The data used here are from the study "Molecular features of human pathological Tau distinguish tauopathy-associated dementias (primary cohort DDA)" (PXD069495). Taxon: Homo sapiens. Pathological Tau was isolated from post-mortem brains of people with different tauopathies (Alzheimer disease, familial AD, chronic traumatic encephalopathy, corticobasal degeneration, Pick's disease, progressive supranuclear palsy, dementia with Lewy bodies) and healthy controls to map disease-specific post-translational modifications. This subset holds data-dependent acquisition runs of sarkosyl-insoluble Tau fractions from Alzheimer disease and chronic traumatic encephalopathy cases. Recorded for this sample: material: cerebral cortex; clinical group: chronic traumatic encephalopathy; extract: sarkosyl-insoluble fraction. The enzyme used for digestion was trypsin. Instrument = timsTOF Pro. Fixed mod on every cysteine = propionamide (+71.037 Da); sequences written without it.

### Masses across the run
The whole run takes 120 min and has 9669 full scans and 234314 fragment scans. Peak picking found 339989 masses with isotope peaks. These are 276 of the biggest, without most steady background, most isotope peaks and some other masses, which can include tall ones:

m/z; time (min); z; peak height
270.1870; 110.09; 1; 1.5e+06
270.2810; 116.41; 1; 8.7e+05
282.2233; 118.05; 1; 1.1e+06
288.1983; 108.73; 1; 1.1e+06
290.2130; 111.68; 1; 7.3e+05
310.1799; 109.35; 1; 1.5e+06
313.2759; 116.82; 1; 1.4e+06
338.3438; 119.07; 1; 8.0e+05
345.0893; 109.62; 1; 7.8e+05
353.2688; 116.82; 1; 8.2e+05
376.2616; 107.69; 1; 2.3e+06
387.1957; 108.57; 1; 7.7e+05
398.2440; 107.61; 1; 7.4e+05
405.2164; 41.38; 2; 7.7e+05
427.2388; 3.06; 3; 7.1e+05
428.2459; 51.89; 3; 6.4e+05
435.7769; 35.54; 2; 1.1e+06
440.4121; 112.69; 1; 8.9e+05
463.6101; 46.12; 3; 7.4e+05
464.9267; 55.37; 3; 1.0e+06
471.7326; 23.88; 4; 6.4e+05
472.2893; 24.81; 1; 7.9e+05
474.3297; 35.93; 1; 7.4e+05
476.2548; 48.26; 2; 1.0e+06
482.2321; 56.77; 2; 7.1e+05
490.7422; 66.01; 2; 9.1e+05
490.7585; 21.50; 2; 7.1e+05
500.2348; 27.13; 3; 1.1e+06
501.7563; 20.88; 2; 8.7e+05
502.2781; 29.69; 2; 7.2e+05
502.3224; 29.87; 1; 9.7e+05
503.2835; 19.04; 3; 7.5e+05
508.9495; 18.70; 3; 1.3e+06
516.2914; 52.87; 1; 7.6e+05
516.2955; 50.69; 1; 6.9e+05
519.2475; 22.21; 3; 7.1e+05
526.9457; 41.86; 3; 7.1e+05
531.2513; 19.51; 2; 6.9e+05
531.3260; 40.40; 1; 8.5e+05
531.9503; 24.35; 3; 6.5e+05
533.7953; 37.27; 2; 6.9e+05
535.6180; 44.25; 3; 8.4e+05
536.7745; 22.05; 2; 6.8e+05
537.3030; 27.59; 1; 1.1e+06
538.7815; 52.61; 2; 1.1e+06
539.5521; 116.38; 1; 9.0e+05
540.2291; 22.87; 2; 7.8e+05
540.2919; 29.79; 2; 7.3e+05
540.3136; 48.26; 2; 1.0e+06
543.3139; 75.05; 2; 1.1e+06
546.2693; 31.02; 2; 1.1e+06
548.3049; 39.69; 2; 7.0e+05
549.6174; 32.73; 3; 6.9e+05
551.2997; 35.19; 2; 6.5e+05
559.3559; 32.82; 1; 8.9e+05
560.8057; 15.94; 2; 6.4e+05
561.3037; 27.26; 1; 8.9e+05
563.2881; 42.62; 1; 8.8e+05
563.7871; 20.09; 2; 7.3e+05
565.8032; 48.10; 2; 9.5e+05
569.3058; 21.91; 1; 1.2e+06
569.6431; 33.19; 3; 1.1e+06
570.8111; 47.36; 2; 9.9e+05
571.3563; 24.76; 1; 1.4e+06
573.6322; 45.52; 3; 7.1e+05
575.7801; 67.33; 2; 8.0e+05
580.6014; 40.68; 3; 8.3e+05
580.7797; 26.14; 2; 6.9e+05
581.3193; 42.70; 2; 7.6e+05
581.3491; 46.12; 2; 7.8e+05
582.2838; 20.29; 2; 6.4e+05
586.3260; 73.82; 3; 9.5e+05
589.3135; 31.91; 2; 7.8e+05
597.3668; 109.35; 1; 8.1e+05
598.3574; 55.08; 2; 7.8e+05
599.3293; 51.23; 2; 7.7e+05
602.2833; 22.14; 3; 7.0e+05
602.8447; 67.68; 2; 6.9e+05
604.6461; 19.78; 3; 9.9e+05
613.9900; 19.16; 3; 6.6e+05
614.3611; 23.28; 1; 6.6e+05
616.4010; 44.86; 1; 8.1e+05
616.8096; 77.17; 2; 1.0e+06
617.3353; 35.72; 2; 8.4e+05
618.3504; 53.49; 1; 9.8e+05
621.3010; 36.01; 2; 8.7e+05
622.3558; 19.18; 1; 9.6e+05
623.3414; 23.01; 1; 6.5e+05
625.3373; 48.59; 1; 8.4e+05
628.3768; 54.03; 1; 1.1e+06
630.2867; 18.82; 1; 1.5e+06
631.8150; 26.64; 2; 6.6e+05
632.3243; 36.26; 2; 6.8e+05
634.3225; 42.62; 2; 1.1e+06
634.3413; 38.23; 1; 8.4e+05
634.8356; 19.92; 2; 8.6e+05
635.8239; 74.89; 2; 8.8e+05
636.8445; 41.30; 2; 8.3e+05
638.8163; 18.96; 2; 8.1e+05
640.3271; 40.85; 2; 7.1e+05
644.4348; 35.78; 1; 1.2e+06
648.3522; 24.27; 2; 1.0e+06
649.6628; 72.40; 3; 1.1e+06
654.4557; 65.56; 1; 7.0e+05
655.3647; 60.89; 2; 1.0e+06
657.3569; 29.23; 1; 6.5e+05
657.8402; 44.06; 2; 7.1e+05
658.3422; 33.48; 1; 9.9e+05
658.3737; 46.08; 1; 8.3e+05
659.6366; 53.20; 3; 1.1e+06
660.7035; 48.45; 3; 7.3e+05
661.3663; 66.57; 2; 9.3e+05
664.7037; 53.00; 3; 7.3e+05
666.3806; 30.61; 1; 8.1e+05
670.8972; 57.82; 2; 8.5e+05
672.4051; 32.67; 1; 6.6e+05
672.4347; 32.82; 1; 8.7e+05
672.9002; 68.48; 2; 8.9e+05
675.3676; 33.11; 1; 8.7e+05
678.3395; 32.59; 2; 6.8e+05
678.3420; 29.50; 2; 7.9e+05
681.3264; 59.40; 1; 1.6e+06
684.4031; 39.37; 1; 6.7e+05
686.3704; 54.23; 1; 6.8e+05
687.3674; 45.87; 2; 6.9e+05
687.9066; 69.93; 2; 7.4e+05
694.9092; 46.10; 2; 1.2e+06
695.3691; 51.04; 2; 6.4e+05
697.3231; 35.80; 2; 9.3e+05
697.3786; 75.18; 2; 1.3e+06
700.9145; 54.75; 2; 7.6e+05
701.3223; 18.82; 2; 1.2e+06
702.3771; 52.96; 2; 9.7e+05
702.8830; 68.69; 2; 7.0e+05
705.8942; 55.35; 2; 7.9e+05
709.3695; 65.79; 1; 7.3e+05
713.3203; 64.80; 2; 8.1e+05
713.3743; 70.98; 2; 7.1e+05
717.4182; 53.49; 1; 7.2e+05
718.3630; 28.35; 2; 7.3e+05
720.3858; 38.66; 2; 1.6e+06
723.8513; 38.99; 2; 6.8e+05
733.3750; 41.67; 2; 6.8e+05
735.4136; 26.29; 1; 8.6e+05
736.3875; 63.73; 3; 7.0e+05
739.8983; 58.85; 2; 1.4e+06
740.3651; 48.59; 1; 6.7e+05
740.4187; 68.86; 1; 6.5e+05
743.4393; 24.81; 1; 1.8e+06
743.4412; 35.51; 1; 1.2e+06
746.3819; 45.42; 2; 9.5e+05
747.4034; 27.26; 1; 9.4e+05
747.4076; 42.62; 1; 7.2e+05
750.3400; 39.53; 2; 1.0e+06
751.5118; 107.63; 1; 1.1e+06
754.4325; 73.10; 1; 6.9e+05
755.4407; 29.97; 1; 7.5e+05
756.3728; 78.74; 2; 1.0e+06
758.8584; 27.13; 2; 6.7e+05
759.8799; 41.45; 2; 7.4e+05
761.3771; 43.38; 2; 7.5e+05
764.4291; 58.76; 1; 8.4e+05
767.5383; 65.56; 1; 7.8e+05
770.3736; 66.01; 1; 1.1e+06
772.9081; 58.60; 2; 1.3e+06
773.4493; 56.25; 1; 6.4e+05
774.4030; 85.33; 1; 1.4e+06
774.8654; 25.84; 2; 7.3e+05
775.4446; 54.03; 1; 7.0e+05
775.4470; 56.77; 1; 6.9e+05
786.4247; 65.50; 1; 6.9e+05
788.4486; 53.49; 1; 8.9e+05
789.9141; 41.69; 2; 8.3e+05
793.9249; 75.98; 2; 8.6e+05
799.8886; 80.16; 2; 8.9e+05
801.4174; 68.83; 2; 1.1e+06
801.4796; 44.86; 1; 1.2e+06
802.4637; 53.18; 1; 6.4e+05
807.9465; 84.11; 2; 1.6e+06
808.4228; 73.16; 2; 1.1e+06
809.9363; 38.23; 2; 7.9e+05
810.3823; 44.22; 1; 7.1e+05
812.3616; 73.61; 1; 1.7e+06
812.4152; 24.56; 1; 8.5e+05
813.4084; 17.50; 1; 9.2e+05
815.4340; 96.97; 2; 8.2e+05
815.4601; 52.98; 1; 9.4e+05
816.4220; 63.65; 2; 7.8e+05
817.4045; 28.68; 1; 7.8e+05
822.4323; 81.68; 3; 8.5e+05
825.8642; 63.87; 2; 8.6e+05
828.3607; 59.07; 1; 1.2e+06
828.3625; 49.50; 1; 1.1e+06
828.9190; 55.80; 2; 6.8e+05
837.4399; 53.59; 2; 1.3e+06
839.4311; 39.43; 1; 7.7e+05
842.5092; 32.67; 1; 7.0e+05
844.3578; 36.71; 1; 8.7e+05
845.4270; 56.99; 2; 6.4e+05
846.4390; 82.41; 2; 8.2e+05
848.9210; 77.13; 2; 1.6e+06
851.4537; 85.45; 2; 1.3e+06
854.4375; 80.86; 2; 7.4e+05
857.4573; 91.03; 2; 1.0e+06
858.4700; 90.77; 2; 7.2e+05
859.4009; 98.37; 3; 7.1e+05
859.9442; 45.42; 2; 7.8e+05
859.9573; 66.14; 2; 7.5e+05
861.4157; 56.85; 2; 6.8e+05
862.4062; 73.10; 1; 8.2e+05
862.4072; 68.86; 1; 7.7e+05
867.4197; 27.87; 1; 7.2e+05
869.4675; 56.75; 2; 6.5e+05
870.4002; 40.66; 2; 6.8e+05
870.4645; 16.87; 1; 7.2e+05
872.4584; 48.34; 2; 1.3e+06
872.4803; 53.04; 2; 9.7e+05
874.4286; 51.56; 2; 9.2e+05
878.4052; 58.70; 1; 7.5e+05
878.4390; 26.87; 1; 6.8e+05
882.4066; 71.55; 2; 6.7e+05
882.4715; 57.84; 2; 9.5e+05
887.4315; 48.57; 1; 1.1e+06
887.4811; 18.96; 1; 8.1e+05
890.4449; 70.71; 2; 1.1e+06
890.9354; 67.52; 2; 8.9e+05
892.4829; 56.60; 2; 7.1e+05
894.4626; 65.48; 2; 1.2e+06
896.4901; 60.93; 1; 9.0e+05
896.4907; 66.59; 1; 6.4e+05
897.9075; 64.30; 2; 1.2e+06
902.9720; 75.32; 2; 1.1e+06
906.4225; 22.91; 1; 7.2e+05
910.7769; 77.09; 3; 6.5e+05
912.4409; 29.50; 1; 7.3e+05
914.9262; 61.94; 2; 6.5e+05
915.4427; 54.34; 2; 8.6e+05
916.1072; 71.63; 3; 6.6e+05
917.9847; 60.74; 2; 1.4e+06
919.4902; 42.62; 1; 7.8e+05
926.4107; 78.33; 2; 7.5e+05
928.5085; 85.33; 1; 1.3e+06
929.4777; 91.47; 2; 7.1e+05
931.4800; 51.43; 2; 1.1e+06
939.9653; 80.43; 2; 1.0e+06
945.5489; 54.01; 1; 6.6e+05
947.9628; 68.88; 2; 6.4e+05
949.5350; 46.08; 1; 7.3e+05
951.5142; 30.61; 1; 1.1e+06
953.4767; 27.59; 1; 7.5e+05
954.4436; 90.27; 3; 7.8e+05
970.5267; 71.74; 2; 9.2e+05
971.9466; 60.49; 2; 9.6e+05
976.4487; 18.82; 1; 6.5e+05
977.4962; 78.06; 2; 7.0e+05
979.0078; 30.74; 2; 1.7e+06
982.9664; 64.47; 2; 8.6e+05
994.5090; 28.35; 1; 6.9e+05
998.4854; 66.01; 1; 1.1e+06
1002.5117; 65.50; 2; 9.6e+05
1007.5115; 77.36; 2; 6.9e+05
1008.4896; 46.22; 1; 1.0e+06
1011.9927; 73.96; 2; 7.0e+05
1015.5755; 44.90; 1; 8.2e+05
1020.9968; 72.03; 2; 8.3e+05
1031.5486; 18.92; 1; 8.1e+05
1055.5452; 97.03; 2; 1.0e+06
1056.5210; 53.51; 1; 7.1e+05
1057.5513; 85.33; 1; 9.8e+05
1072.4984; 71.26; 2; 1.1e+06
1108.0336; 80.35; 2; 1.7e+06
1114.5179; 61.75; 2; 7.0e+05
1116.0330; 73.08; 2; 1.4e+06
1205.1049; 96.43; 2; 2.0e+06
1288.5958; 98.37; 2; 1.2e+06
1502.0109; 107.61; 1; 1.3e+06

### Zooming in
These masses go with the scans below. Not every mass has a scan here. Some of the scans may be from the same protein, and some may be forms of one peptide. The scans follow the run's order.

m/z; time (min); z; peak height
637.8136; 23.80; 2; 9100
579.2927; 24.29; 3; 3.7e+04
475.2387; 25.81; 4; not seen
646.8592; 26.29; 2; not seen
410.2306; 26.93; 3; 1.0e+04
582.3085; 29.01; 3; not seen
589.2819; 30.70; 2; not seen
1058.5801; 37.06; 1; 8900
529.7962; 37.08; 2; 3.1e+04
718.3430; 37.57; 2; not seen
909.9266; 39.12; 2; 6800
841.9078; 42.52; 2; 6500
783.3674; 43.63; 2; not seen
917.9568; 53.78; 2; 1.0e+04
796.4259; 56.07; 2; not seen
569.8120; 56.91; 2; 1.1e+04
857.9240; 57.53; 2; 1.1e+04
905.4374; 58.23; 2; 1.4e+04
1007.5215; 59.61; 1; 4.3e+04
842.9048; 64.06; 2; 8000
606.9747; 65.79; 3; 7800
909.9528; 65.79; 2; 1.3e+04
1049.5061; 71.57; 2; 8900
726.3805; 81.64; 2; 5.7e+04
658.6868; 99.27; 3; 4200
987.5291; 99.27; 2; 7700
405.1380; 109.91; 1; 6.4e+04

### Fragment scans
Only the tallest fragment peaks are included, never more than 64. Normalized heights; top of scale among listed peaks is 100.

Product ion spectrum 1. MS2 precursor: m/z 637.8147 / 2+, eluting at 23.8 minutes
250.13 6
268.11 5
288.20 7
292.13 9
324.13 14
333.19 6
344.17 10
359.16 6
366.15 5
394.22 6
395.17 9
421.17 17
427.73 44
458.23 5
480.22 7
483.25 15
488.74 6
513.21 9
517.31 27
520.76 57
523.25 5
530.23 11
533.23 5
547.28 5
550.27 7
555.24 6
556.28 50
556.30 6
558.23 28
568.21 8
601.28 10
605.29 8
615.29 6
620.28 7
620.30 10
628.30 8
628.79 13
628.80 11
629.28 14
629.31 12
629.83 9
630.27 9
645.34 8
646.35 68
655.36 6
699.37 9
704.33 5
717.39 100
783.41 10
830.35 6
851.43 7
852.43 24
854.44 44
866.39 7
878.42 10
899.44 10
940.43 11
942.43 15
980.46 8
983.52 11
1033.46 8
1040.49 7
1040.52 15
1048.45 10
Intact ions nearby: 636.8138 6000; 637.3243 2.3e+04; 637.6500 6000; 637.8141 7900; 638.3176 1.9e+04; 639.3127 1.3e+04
Best candidate: YAGEHAEAIASR
Probability: 0.99
Alternatives: none in contention
Fragment ions: 717.39 (y7+), 646.35 (y6+), 520.76 (y10++), 556.28 (y11++), 427.73 (y8++), 854.44 (y8+), 558.23 (b5+), 517.31 (y5+), 421.17 (b4+), 1040.52 (y10+), 942.43 (b9+), 483.25 (y9-H2O++), 629.28 (b6+), 324.13 (GEH internal), 628.80 (precursor-H2O++), 601.28 (a6+), 292.13 (b3+), 699.37 (y7-H2O+), 395.17 (AGEH internal), 333.19 (y3+), 547.28 (y11-H2O++)

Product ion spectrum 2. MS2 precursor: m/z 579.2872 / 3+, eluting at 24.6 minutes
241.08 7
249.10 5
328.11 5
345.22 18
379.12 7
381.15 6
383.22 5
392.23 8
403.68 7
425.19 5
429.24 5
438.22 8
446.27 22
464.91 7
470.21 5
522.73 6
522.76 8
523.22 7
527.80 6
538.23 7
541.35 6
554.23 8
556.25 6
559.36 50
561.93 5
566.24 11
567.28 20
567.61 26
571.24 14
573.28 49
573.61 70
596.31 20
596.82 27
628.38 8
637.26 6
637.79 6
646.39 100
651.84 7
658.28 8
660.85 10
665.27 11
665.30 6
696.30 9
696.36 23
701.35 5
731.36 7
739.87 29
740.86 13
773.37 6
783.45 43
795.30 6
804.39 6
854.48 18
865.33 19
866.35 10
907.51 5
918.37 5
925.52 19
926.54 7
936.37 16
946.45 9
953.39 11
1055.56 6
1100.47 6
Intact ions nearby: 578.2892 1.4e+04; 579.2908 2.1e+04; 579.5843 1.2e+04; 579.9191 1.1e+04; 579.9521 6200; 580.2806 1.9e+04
Best candidate: QESAEHEAAHSLTLGR
Probability: 0.99
Alternatives: none in contention
Fragment ions: 646.39 (y6+), 573.61 (precursor-NH3+++), 559.36 (y5+), 573.28 (precursor-H2O+++), 783.45 (y7+), 739.87 (y14++), 596.82 (y11++ isotope), 696.36 (y13++), 446.27 (y4+), 596.31 (y11++), 865.33 (b8-NH3+), 925.52 (y9+), 854.48 (y8+), 345.22 (y3+), 936.37 (b9-NH3+), 953.39 (b9+), 660.85 (y12++), 392.23 (y7++), 628.38 (y6-H2O+), 731.36 (y14-NH3++), 241.08 (b2-NH3+), 651.84 (y12-H2O++), 804.39 (y15++), 541.35 (y5-H2O+), 383.22 (y7-H2O++), 907.51 (y9-H2O+), 328.11 (b3-NH3+), 429.24 (y4-NH3+)

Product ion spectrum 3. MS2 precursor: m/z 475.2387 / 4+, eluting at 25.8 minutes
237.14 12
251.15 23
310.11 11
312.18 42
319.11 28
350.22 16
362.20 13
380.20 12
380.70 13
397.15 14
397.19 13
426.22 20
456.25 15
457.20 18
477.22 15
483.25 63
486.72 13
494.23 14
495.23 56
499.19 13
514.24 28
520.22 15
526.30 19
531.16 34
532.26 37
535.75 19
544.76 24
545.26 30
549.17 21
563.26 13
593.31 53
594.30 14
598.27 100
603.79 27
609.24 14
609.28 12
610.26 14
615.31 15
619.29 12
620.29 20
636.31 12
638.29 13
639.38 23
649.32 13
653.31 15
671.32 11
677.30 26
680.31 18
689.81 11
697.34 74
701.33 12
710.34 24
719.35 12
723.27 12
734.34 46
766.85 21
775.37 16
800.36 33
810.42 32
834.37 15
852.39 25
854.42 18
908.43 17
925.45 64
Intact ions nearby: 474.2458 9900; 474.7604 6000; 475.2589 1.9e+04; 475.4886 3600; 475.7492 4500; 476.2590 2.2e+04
Best candidate: VHLENVGSHDIVDGNHR
Probability: 0.99
Alternatives: none in contention
Fragment ions: 598.27 (y5+), 697.34 (y6+), 925.45 (y8+), 483.25 (y4+), 593.31 (b5+), 312.18 (y2+), 810.42 (y7+), 545.26 (b10++ isotope), 603.79 (y11++), 544.76 (b10++), 710.34 (y13++), 251.15 (HL internal), 426.22 (y3+), 535.75 (b10-H2O++), 680.31 (y6-NH3+), 908.43 (y8-NH3+), 350.22 (b3+), 653.31 (y12++), 397.15 (GSHD internal), 237.14 (b2+), 701.33 (y13-H2O++)

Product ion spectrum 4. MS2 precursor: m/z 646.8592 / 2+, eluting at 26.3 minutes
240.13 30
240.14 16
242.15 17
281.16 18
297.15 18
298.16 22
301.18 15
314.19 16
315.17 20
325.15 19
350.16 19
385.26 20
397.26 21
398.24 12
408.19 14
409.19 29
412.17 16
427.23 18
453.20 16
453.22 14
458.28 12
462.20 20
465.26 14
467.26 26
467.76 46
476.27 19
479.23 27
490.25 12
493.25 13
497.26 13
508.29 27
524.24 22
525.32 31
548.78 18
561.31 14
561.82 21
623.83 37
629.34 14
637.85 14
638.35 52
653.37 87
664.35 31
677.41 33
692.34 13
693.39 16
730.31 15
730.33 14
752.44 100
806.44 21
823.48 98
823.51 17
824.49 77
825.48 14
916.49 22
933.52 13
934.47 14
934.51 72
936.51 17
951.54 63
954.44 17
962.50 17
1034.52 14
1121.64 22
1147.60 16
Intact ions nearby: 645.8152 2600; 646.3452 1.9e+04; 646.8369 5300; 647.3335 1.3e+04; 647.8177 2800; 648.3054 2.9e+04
Best candidate: GNGLQAVQQHIK
Probability: 0.99
Alternatives: none in contention
Fragment ions: 752.44 (y6+), 823.48 (y7+), 653.37 (y5+), 934.51 (y8-NH3+), 951.54 (y8+), 638.35 (precursor-NH3++), 467.76 (y8-NH3++), 525.32 (y4+), 508.29 (y4-NH3+), 1121.64 (y10+), 524.24 (b6-NH3+), 397.26 (y3+), 806.44 (y7-NH3+), 476.27 (y8++), 325.15 (b4-NH3+), 453.20 (b5-NH3+), 561.31 (y10++), 637.85 (precursor-H2O++), 493.25 (VQQH internal)

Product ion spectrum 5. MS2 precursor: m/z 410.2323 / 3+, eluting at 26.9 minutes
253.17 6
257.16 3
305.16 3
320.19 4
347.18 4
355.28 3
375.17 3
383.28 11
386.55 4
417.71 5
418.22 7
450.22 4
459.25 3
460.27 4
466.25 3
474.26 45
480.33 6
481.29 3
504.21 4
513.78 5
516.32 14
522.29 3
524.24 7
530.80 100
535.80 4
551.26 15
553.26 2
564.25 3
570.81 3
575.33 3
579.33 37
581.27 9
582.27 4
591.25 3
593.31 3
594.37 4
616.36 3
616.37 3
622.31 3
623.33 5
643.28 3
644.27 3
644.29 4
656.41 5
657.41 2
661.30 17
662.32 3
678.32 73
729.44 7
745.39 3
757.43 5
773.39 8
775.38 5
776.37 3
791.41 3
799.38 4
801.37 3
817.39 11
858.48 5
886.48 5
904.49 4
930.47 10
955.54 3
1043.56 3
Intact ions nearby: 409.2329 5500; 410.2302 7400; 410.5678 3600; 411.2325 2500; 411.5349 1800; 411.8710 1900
Best candidate: APLLRPGGYER
Probability: 0.99
Alternatives: none in contention
Fragment ions: 530.80 (y9++), 678.32 (y6+), 474.26 (y8++), 579.33 (y10++), 661.30 (y6-NH3+), 383.28 (LLR internal), 817.39 (y7-NH3+), 930.47 (y8-NH3+), 581.27 (y5+), 524.24 (y4+), 480.33 (PLLR internal), 417.71 (y7++), 504.21 (PGGYE internal), 386.55 (y10+++), 570.81 (y10-NH3++), 1043.56 (y9-NH3+), 522.29 (y9-NH3++), 564.25 (y5-NH3+)

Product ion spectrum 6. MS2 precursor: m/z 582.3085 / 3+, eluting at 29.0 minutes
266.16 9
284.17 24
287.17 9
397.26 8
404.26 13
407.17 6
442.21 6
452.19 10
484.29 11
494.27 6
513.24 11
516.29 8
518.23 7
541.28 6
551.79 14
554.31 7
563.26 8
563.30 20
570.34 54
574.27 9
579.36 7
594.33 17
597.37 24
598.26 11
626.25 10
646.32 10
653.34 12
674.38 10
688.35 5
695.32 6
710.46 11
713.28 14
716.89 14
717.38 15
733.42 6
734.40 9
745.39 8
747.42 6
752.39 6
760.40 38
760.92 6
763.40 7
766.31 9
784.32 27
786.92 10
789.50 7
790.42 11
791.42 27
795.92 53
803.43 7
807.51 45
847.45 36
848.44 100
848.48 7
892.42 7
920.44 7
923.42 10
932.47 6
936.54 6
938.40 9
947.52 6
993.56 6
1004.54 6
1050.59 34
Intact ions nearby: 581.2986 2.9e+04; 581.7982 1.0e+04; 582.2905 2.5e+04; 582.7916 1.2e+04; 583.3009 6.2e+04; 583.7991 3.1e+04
Best candidate: GPASGSTHGGEPLLSLHK
Probability: 0.99
Alternatives: none in contention
Fragment ions: 795.92 (y16++), 807.51 (y7+), 760.40 (y15++), 1050.59 (y10+), 284.17 (y2+), 597.37 (y5+), 594.33 (y11++), 716.89 (y14++), 404.26 (y7++), 710.46 (y6+), 484.29 (y4+), 786.92 (y16-H2O++), 938.40 (b11+), 266.16 (y2-H2O+), 397.26 (y3+), 579.36 (y5-H2O+), 789.50 (y7-H2O+), 518.23 (b12++), 695.32 (b8+), 936.54 (y8+), 993.56 (y9+)

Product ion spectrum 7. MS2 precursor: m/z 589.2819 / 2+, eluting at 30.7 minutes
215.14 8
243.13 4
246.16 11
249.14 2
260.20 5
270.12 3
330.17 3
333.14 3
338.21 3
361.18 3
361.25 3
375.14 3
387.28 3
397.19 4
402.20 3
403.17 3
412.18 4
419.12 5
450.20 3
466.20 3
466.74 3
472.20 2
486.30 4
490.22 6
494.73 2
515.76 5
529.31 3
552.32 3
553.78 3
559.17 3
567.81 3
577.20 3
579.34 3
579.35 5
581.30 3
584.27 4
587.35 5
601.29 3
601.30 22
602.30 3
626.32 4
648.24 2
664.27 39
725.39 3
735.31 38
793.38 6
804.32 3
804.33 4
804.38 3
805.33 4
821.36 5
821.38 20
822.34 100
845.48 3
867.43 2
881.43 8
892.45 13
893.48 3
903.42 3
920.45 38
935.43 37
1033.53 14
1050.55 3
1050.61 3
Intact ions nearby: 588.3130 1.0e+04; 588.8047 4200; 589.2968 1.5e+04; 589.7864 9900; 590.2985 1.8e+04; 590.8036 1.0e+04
Best candidate: ELLSACEDAR
Probability: 0.99
Alternatives: none in contention
Fragment ions: 822.34 (y7+), 664.27 (y5+), 735.31 (y6+), 935.43 (y8+), 246.16 (y2+), 215.14 (a2+), 490.22 (y4+), 419.12 (CED internal), 243.13 (b2+), 804.33 (y7-H2O+), 338.21 (b3-H2O+), 361.18 (y3+)

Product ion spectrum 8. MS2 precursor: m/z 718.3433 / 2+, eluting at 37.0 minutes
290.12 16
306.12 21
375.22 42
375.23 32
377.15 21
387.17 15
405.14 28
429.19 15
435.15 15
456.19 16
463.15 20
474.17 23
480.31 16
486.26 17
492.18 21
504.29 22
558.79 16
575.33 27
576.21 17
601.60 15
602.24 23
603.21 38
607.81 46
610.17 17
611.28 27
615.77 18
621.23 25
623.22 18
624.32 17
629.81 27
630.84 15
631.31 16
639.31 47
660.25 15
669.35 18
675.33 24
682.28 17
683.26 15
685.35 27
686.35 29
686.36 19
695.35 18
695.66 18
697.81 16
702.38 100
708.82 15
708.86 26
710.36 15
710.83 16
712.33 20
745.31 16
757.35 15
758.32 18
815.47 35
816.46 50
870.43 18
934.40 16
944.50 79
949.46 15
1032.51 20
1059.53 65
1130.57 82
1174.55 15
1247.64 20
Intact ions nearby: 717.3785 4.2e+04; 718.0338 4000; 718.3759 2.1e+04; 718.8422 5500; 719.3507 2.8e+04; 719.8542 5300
Best candidate: SAM(+15.99)ADEIQAQLDK
Probability: 0.99
Alternatives: none in contention
Fragment ions: 702.38 (y6+), 1130.57 (y10+), 944.50 (y8+), 1059.53 (y9+), 639.31 (y11++), 375.22 (y3+), 603.21 (b6-H2O+), 815.47 (y7+), 686.35 (precursor-CH4SO++), 685.35 (y6-NH3+), 621.23 (b6+), 474.17 (b5-H2O+), 306.12 (b3+), 492.18 (b5+), 377.15 (b4+), 463.15 (M(+15.99)ADE internal), 486.26 (y4-NH3+), 290.12 (AM(+15.99)A internal), 1174.55 (b11+)

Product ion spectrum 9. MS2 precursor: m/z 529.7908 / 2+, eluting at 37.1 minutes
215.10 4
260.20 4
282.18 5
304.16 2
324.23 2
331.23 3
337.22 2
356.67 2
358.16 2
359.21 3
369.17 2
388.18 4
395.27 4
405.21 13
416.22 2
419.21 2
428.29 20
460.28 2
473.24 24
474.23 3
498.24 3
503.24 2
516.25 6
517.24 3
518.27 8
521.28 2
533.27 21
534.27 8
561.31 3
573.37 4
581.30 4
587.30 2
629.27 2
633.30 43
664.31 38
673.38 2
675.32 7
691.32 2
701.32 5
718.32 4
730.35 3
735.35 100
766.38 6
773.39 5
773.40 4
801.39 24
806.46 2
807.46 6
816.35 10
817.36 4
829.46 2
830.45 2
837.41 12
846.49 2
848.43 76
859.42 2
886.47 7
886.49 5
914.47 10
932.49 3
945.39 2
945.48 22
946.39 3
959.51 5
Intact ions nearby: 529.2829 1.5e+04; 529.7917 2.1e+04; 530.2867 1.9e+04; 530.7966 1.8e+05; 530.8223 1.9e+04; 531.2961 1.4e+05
Best candidate: LPLAMQTER
Probability: 0.99
Alternatives: none in contention
Fragment ions: 735.35 (y6+), 848.43 (y7+), 664.31 (y5+), 473.24 (y8++), 945.48 (y8+), 533.27 (y4+), 405.21 (y3+), 516.25 (y4-NH3+), 282.18 (PLA internal), 395.27 (b4+), 718.32 (y6-NH3+), 388.18 (y3-NH3+), 521.28 (precursor-NH3++), 324.23 (b3+), 304.16 (y2+)

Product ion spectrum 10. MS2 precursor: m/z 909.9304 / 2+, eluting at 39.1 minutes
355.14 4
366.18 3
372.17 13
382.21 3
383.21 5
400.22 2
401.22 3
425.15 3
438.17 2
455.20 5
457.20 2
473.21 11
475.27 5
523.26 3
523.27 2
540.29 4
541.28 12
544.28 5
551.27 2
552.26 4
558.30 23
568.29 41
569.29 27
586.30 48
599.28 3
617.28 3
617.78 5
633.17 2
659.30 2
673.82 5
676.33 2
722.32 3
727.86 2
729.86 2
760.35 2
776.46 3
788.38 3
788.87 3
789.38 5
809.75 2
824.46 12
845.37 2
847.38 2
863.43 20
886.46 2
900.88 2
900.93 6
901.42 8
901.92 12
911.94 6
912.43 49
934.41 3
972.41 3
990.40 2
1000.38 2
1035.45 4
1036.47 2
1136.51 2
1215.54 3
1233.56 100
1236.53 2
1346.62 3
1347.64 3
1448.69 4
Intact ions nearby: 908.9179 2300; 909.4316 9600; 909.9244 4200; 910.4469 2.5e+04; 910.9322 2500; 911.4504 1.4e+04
Best candidate: WGQTLPTTSSTDEGNPK
Probability: 0.99
Alternatives: none in contention
Fragment ions: 1233.56 (y12+), 586.30 (b5+), 568.29 (b5-H2O+), 558.30 (a5+), 372.17 (b3+), 901.92 (precursor-NH3++ isotope), 473.21 (b4+), 901.42 (precursor-NH3++), 900.93 (precursor-H2O++), 673.82 (y13++), 455.20 (b4-H2O+), 544.28 (y5+), 355.14 (b3-NH3+), 1035.45 (y10+), 934.41 (y9+), 788.38 (y15++), 1215.54 (y12-H2O+), 617.28 (y12++), 1346.62 (y13+), 659.30 (y6+), 1136.51 (y11+), 400.22 (GQTL internal), 760.35 (y7+), 847.38 (y8+)

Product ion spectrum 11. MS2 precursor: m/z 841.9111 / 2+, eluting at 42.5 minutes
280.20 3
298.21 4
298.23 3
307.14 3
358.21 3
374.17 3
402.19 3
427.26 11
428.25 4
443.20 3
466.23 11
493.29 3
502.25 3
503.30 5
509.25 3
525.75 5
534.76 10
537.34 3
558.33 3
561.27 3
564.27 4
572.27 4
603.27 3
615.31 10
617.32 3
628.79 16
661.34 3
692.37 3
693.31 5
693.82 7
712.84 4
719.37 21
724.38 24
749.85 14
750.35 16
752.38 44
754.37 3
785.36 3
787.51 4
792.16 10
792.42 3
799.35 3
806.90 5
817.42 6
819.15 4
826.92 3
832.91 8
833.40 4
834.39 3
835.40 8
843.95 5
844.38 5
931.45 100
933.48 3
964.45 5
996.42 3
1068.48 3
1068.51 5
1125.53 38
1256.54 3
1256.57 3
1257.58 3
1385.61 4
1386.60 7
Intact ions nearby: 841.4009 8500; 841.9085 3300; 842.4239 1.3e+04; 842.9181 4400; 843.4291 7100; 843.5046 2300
Best candidate: ALLEMGHPDSEQISR
Probability: 0.99
Alternatives: none in contention
Fragment ions: 931.45 (y8+), 752.38 (b7+), 1125.53 (y10+), 724.38 (a7+), 719.37 (y6+), 750.35 (y13++ isotope), 628.79 (y11++), 749.85 (y13++), 427.26 (b4+), 466.23 (y8++), 615.31 (b6+), 534.76 (y9++), 832.91 (precursor-H2O++), 1386.60 (y12+ isotope), 525.75 (y9-H2O++), 503.30 (y4+), 964.45 (b9+), 1068.51 (y9+), 693.31 (y12++), 1385.61 (y12+), 833.40 (precursor-NH3++), 298.21 (b3+), 358.21 (y3-NH3+), 834.39 (y7+), 280.20 (b3-H2O+), 1257.58 (y11+ isotope), 1256.57 (y11+)

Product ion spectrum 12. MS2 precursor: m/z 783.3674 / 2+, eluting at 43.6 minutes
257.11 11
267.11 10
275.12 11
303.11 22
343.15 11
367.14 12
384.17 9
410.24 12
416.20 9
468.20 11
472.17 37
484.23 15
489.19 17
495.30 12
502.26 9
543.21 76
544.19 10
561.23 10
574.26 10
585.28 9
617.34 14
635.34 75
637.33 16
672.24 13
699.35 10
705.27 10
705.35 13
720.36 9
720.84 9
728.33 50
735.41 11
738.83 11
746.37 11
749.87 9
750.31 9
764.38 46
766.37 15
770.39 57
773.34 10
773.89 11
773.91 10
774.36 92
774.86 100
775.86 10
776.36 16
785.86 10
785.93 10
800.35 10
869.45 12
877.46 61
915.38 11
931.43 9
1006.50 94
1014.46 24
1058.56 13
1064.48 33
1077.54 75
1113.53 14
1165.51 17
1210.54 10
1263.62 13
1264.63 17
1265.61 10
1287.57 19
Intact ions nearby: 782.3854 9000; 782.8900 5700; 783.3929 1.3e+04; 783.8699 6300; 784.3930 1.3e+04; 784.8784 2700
Best candidate: QCWAELESTTQAK
Probability: 0.99
Alternatives: none in contention
Fragment ions: 774.86 (precursor-H2O++ isotope), 1006.50 (y9+), 774.36 (precursor-H2O++), 543.21 (b4-NH3+), 1077.54 (y10+), 635.34 (y6+), 877.46 (y8+), 764.38 (y7+), 472.17 (b3-NH3+), 303.11 (b2+), 489.19 (b3+), 1264.63 (y11+ isotope), 1263.62 (y11+), 672.24 (b5-NH3+), 275.12 (a2+), 746.37 (y7-H2O+)

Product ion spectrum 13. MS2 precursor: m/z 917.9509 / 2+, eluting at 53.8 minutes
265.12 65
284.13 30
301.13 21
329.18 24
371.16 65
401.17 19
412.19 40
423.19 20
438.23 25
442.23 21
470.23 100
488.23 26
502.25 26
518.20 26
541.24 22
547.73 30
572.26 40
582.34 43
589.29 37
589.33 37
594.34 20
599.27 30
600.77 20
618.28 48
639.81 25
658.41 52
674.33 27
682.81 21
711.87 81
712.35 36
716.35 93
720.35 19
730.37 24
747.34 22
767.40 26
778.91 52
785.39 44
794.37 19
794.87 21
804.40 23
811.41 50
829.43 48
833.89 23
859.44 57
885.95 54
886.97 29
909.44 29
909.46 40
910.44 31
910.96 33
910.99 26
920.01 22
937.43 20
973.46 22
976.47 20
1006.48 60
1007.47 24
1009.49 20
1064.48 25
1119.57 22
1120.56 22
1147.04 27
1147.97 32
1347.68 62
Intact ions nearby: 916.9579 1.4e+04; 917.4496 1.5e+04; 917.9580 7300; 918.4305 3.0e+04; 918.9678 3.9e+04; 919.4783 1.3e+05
Best candidate: DVSSVEVLM(+15.99)NYHQGLK
Probability: 0.90
Alternatives: none in contention
Fragment ions: 470.23 (b5-H2O+), 716.35 (b7+), 371.16 (b4-H2O+), 1347.68 (y11+), 1006.48 (y8+), 859.44 (y7+), 885.95 (precursor-CH4SO++), 811.41 (b8-H2O+), 829.43 (b8+), 582.34 (y5+), 284.13 (b3-H2O+), 599.27 (b6-H2O+), 909.44 (precursor-NH3++), 674.33 (y11++), 767.40 (y13++), 488.23 (b5+), 1119.57 (y9+), 976.47 (b9+)

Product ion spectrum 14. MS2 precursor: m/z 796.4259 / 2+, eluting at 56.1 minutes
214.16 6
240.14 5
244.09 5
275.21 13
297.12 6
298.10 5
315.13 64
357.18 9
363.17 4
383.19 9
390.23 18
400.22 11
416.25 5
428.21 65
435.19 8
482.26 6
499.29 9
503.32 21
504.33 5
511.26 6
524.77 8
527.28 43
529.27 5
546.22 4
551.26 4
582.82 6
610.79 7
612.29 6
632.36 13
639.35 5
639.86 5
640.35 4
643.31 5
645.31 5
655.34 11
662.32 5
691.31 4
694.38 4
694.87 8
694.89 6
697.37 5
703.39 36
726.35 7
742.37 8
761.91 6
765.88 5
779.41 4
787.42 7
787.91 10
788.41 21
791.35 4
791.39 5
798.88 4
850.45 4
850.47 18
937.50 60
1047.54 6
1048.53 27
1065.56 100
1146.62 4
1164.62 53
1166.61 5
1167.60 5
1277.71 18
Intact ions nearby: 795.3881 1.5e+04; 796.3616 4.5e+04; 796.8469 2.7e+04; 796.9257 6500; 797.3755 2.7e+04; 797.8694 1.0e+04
Best candidate: ADQLVQSFAELDKK
Probability: 0.99
Alternatives: none in contention
Fragment ions: 1065.56 (y9+), 428.21 (b4+), 315.13 (b3+), 937.50 (y8+), 1164.62 (y10+), 527.28 (b5+), 703.39 (y6+), 1048.53 (y9-NH3+), 503.32 (y4+), 850.47 (y7+), 1277.71 (y11+), 390.23 (y3+), 632.36 (y5+), 275.21 (y2+), 400.22 (a4+), 655.34 (b6+), 787.91 (precursor-NH3++), 357.18 (DQL internal), 435.19 (SFAE internal), 694.87 (y12-NH3++), 524.77 (y9-NH3++), 742.37 (b7+), 787.42 (precursor-H2O++), 582.82 (y10++), 297.12 (b3-H2O+), 694.89 (y12-H2O++ isotope), 1047.54 (y9-H2O+), 244.09 (DQ internal), 298.10 (b3-NH3+), 639.35 (y11++), 694.38 (y12-H2O++), 1146.62 (y10-H2O+)

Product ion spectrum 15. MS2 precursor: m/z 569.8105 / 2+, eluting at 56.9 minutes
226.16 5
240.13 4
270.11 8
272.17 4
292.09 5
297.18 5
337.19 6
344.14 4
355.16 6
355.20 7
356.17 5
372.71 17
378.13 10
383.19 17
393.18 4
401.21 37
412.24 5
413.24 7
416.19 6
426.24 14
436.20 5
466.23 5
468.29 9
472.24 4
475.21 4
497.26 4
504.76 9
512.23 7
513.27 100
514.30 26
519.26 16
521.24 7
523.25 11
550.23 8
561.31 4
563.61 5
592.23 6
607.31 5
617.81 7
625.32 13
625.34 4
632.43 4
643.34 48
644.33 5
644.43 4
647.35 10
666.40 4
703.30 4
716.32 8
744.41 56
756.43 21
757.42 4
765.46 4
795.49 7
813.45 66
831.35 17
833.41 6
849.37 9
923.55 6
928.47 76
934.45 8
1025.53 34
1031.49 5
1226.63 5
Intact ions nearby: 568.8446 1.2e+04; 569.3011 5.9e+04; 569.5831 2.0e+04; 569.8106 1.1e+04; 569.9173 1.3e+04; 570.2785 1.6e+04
Best candidate: LPN(+0.98)GLELPER
Probability: 0.99
Alternatives: none in contention
Fragment ions: 513.27 (y9++), 928.47 (y8+), 813.45 (y7+), 643.34 (y5+), 401.21 (y3+), 1025.53 (y9+), 514.30 (y4+), 756.43 (y6+), 383.19 (b4+), 625.32 (b6+), 504.76 (y9-NH3++), 270.11 (PN(+0.98)G internal), 413.24 (GLEL internal), 607.31 (b6-H2O+)

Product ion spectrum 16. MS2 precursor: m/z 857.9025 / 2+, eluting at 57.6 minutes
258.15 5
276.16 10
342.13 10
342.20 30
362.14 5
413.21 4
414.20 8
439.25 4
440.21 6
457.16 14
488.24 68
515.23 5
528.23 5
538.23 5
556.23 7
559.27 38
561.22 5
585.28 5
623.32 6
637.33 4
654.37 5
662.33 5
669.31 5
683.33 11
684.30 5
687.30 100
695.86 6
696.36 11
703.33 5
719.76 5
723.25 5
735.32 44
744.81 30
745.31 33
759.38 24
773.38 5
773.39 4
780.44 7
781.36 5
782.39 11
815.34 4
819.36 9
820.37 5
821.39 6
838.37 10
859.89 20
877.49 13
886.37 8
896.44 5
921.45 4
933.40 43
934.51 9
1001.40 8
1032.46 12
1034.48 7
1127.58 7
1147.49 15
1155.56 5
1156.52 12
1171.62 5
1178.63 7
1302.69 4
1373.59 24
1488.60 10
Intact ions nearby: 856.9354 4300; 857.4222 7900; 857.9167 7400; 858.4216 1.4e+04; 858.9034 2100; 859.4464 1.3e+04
Best candidate: LLDPEDVNMEAPDEK
Probability: 0.99
Alternatives: none in contention
Fragment ions: 687.30 (y12++), 488.24 (y4+), 933.40 (y8+), 559.27 (y5+), 745.31 (y13++ isotope), 744.81 (y13++), 342.20 (b3+), 1373.59 (y12+), 1147.49 (y10+), 1032.46 (y9+), 1156.52 (b10+), 782.39 (b7+), 683.33 (b6+), 1488.60 (y13+), 276.16 (y2+), 342.13 (DPE internal), 819.36 (y7+), 258.15 (y2-H2O+), 896.44 (b8+)

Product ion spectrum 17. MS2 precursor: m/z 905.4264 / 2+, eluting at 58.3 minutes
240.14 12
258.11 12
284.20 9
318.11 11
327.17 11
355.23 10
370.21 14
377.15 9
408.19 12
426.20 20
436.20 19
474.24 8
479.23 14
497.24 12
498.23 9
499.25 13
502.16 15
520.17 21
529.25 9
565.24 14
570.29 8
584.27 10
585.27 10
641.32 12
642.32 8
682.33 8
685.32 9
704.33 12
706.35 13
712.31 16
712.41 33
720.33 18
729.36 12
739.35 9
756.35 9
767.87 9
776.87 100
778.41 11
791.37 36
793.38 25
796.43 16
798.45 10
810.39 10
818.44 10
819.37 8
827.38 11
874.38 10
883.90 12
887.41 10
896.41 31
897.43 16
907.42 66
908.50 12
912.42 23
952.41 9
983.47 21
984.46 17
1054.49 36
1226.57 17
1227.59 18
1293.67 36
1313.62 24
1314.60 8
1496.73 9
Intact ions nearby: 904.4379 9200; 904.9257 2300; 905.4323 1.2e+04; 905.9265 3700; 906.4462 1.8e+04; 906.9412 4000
Best candidate: EQPAASTAAASLFECSR
Probability: 0.99
Alternatives: none in contention
Fragment ions: 776.87 (y15++), 1054.49 (y9+), 896.41 (precursor-H2O++), 1313.62 (y12+), 912.42 (y7+), 983.47 (y8+), 426.20 (b4+), 436.20 (y3+), 1227.59 (b13-H2O+), 1226.57 (y11+), 712.31 (y5+), 479.23 (b5-H2O+), 565.24 (y4+), 499.25 (PAASTA internal), 258.11 (b2+), 408.19 (b4-H2O+), 497.24 (b5+), 327.17 (a3+), 827.38 (b9+), 584.27 (b6+), 767.87 (y15-H2O++), 685.32 (b7+), 756.35 (b8+)

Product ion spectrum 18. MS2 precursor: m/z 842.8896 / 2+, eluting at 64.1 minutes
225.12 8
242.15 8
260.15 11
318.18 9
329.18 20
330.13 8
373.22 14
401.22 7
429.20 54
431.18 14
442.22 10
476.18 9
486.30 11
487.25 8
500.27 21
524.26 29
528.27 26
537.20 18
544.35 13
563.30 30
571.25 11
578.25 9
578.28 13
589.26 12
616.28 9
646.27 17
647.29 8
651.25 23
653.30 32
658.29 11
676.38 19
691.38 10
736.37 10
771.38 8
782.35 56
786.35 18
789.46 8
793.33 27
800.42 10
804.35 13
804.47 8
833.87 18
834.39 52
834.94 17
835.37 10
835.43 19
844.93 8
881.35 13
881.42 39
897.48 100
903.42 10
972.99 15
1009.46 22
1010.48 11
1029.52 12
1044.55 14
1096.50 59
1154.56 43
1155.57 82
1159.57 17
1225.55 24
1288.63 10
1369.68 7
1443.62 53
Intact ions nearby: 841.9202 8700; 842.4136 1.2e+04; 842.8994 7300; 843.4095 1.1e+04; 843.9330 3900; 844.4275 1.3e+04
Best candidate: LQSMESQVEEWYR
Probability: 0.99
Alternatives: none in contention
Fragment ions: 1096.50 (y8+), 782.35 (y5+), 1443.62 (y11+), 881.42 (y6+), 653.30 (y4+), 524.26 (y3+), 1225.55 (y9+), 1009.46 (y7+), 329.18 (b3+), 833.87 (precursor-H2O++), 786.35 (y12++), 804.35 (b7+), 589.26 (b5+), 658.29 (b6-H2O+), 571.25 (b5-H2O+), 903.42 (b8+), 442.22 (b4-H2O+), 476.18 (QSME internal), 242.15 (b2+), 225.12 (b2-NH3+)
Likely co-fragmented peptide: VDVDVPDVNIEGPDAK, charge 2, m/z 841.42; its peaks: 429.20 (b4+), 487.25 (y5+), 528.27 (b5+), 1154.56 (y11+)

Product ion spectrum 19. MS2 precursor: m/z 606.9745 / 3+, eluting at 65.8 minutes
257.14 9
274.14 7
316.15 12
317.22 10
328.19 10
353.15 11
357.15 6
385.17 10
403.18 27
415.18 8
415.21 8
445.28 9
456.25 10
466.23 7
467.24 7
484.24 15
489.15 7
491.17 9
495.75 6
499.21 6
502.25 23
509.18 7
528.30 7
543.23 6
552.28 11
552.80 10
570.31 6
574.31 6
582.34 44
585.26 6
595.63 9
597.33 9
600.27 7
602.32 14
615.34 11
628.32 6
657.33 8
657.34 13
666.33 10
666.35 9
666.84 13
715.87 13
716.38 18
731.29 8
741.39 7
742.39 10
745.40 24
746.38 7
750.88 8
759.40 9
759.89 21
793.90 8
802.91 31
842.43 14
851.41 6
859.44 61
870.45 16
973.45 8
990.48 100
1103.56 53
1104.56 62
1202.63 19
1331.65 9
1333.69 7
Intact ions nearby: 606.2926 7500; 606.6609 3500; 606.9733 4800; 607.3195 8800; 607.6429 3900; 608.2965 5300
Against scan 13, the neutral mass is about 15.99 Da lighter. Recurring here: scan 13's y5+ and y7+. Shifted by that mass, divided by the ion's charge: that scan's y8+ to 990.48, y11++ to 666.35, y13++ to 759.40.
Best candidate: DVSSVEVLMNYHQGLK
Probability: 0.99
Alternatives: none in contention
Fragment ions: 990.48 (y8+), 1104.56 (y9+ isotope), 859.44 (y7+), 1103.56 (y9+), 582.34 (y5+), 802.91 (y14++), 403.18 (SSVE internal), 745.40 (y6+), 1202.63 (y10+), 657.34 (y11-H2O++), 715.87 (y12++), 316.15 (SVE internal), 552.28 (y9++), 317.22 (y3+), 328.19 (VEV internal), 759.40 (y13++), 445.28 (y4+), 666.35 (y11++), 1331.65 (y11+), 750.88 (y13-NH3++), 793.90 (y14-H2O++), 973.45 (y8-NH3+), 274.14 (a3+), 495.75 (y8++), 543.23 (NYHQ internal)

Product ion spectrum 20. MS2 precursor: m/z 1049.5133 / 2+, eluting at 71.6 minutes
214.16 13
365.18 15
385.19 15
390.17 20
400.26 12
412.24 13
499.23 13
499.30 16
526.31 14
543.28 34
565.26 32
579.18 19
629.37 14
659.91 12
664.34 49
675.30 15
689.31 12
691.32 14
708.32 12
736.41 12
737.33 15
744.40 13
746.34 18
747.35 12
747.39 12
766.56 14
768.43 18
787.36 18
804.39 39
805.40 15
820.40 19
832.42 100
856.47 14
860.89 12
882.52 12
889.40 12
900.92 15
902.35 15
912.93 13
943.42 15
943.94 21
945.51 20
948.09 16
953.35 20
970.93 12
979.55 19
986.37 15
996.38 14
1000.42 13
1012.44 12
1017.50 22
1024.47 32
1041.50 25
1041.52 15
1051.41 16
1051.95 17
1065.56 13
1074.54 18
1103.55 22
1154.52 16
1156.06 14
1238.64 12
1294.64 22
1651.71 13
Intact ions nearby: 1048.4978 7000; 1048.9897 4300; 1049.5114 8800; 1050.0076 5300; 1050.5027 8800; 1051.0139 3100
Best candidate: LVSQDNFGYELPAVEAAM(+15.99)K
Probability: 0.99
Alternatives: none in contention
Fragment ions: 832.42 (y8+), 664.34 (y6+), 804.39 (b7+), 543.28 (b5+), 1024.47 (b9+), 565.26 (y5+), 1294.64 (y12+), 945.51 (y9+), 1074.54 (y10+), 768.43 (y8-CH4SO+), 787.36 (b7-NH3+), 943.42 (y17++), 365.18 (y3+)

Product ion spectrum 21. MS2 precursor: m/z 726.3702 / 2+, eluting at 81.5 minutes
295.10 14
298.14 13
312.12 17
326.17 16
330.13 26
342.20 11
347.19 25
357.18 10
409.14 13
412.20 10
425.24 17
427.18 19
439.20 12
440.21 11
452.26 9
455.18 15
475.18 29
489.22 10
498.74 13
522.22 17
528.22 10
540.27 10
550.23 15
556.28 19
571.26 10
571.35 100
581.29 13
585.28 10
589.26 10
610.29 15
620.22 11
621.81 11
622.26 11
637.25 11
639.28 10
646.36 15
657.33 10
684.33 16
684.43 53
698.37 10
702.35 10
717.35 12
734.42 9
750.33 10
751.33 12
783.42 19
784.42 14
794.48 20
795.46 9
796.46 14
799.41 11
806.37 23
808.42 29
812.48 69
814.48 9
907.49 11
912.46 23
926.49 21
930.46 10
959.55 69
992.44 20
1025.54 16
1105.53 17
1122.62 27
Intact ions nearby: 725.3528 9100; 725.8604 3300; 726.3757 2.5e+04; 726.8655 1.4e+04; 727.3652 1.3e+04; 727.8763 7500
Best candidate: (-17.03)-QVSELEHWIAEK
Probability: 0.99
Alternatives: none in contention
Fragment ions: 347.19 (y3+), 806.37 (b7+), 912.46 (y7+), 992.44 (b8+), 783.42 (y6+), 427.18 (b4+), 1105.53 (b9+), 1025.54 (y8+), 646.36 (y5+), 298.14 (b3+), 717.35 (precursor-H2O++), 540.27 (b5+)
Likely co-fragmented peptide: MLDQTLLDLNEM(+15.99), charge 2, m/z 726.34; its peaks: 295.10 (y2+), 409.14 (y3+), 522.22 (y4+), 589.26 (b5+), 637.25 (y5+), 702.35 (b6+), 750.33 (y6+), 930.46 (b8+)

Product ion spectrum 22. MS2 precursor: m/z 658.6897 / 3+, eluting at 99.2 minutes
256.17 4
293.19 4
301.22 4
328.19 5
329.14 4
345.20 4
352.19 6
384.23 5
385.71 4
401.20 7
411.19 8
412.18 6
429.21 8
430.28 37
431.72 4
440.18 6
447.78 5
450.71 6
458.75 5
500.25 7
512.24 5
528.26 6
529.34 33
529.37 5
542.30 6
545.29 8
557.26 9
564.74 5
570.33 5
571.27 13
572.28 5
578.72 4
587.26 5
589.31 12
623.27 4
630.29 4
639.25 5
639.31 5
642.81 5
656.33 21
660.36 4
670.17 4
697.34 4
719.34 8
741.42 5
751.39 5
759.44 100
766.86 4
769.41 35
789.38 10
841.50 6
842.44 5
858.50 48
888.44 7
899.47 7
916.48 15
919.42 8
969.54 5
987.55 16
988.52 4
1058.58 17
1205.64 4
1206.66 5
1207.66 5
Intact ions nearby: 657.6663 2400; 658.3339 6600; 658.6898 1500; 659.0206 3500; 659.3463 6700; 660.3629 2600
Best candidate: VVEAEQLFAEVTEVAALR
Probability: 0.99
Alternatives: none in contention
Fragment ions: 759.44 (y7+), 858.50 (y8+), 430.28 (y4+), 769.41 (b7+), 529.34 (y5+), 656.33 (b6+), 1058.58 (y10+), 987.55 (y9+), 916.48 (b8+), 401.20 (AEVT internal), 528.26 (b5+), 328.19 (b3+), 639.31 (b6-NH3+), 969.54 (y9-H2O+), 751.39 (b7-H2O+), 741.42 (y7-H2O+), 256.17 (AAL internal), 329.14 (AEQ internal), 1205.64 (y11+)

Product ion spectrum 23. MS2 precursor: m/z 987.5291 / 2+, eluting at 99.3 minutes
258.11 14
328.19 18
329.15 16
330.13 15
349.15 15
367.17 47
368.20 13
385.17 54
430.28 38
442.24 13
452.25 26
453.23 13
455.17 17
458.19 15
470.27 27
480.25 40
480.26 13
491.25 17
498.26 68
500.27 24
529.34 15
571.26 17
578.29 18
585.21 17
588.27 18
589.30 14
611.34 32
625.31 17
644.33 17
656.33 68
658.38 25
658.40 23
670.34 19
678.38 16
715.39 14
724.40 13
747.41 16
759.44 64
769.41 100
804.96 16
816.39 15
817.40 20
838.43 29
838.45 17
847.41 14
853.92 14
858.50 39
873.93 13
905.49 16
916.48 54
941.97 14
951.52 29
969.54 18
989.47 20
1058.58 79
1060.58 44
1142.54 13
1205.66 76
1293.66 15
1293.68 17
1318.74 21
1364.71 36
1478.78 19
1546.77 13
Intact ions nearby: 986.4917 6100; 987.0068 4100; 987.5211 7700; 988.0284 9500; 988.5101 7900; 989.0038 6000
Same neutral mass as scan 22, at another charge and at about the same time. Shared peaks include scan 22's b7+, b8+, y4+, y5+, y7+, y8+, y10+ and y11+.
Best candidate: VVEAEQLFAEVTEVAALR
Probability: 0.99
Alternatives: none in contention
Fragment ions: 769.41 (b7+), 1058.58 (y10+), 1205.66 (y11+), 656.33 (b6+), 759.44 (y7+), 916.48 (b8+), 858.50 (y8+), 430.28 (y4+), 658.38 (y6+), 1318.74 (y12+), 328.19 (b3+), 969.54 (y9-H2O+), 329.15 (AEQ internal), 330.13 (EAE internal), 529.34 (y5+), 458.19 (EAEQ internal), 715.39 (y13-NH3++)

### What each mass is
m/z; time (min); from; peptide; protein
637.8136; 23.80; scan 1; YAGEHAEAIASR; SPTBN4
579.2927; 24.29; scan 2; QESAEHEAAHSLTLGR; SPTBN4
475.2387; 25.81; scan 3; VHLENVGSHDIVDGNHR; SPTBN4
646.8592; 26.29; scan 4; GNGLQAVQQHIK; SPTBN4
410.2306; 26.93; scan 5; APLLRPGGYER; SPTBN4
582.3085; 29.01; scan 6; GPASGSTHGGEPLLSLHK; SPTBN4
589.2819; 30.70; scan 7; ELLSACEDAR; SPTBN4
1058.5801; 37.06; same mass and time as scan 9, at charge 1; LPLAMQTER; SPTBN4
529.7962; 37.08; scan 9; LPLAMQTER; SPTBN4
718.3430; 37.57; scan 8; SAM(+15.99)ADEIQAQLDK; SPTBN4
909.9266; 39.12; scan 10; WGQTLPTTSSTDEGNPK; SPTBN4
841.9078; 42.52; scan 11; ALLEMGHPDSEQISR; SPTBN4
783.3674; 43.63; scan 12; QCWAELESTTQAK; SPTBN4
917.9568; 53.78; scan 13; DVSSVEVLM(+15.99)NYHQGLK; SPTBN4
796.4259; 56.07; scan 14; ADQLVQSFAELDKK; SPTBN4
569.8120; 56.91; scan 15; LPN(+0.98)GLELPER; SPTBN4
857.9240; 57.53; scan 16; LLDPEDVNMEAPDEK; SPTBN4
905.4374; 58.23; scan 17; EQPAASTAAASLFECSR; SPTBN4
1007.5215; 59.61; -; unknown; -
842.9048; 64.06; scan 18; LQSMESQVEEWYR; SPTBN4
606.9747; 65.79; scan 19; DVSSVEVLMNYHQGLK; SPTBN4
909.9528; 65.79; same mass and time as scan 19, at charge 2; DVSSVEVLMNYHQGLK; SPTBN4
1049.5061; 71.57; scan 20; LVSQDNFGYELPAVEAAM(+15.99)K; SPTBN4
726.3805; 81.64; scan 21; (-17.03)-QVSELEHWIAEK; SPTBN4
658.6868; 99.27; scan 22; VVEAEQLFAEVTEVAALR; SPTBN4
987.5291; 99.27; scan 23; VVEAEQLFAEVTEVAALR; SPTBN4
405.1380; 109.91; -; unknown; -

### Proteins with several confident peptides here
- Scans 1, 2, 3, 4, 5, 6, 7, 8, 9, 10, 11, 12, 13, 14, 15, 16, 17, 18, 19, 20, 21, 22 and 23: 21 peptides of Spectrin beta chain, non-erythrocytic 4 (SPTBN4, Q9H254). These scans cover residues 35-51, 135-151, 257-271, 451-469, 856-873, 1390-1402, 1412-1425, 1452-1464, 1535-1555, 1686-1700, 1735-1746, 1905-1916, 1926-1935, 1973-1988, 2013-2025, 2145-2155, 2270-2285, 2356-2365, 2462-2479 and 2535-2551 of its 2564 residues.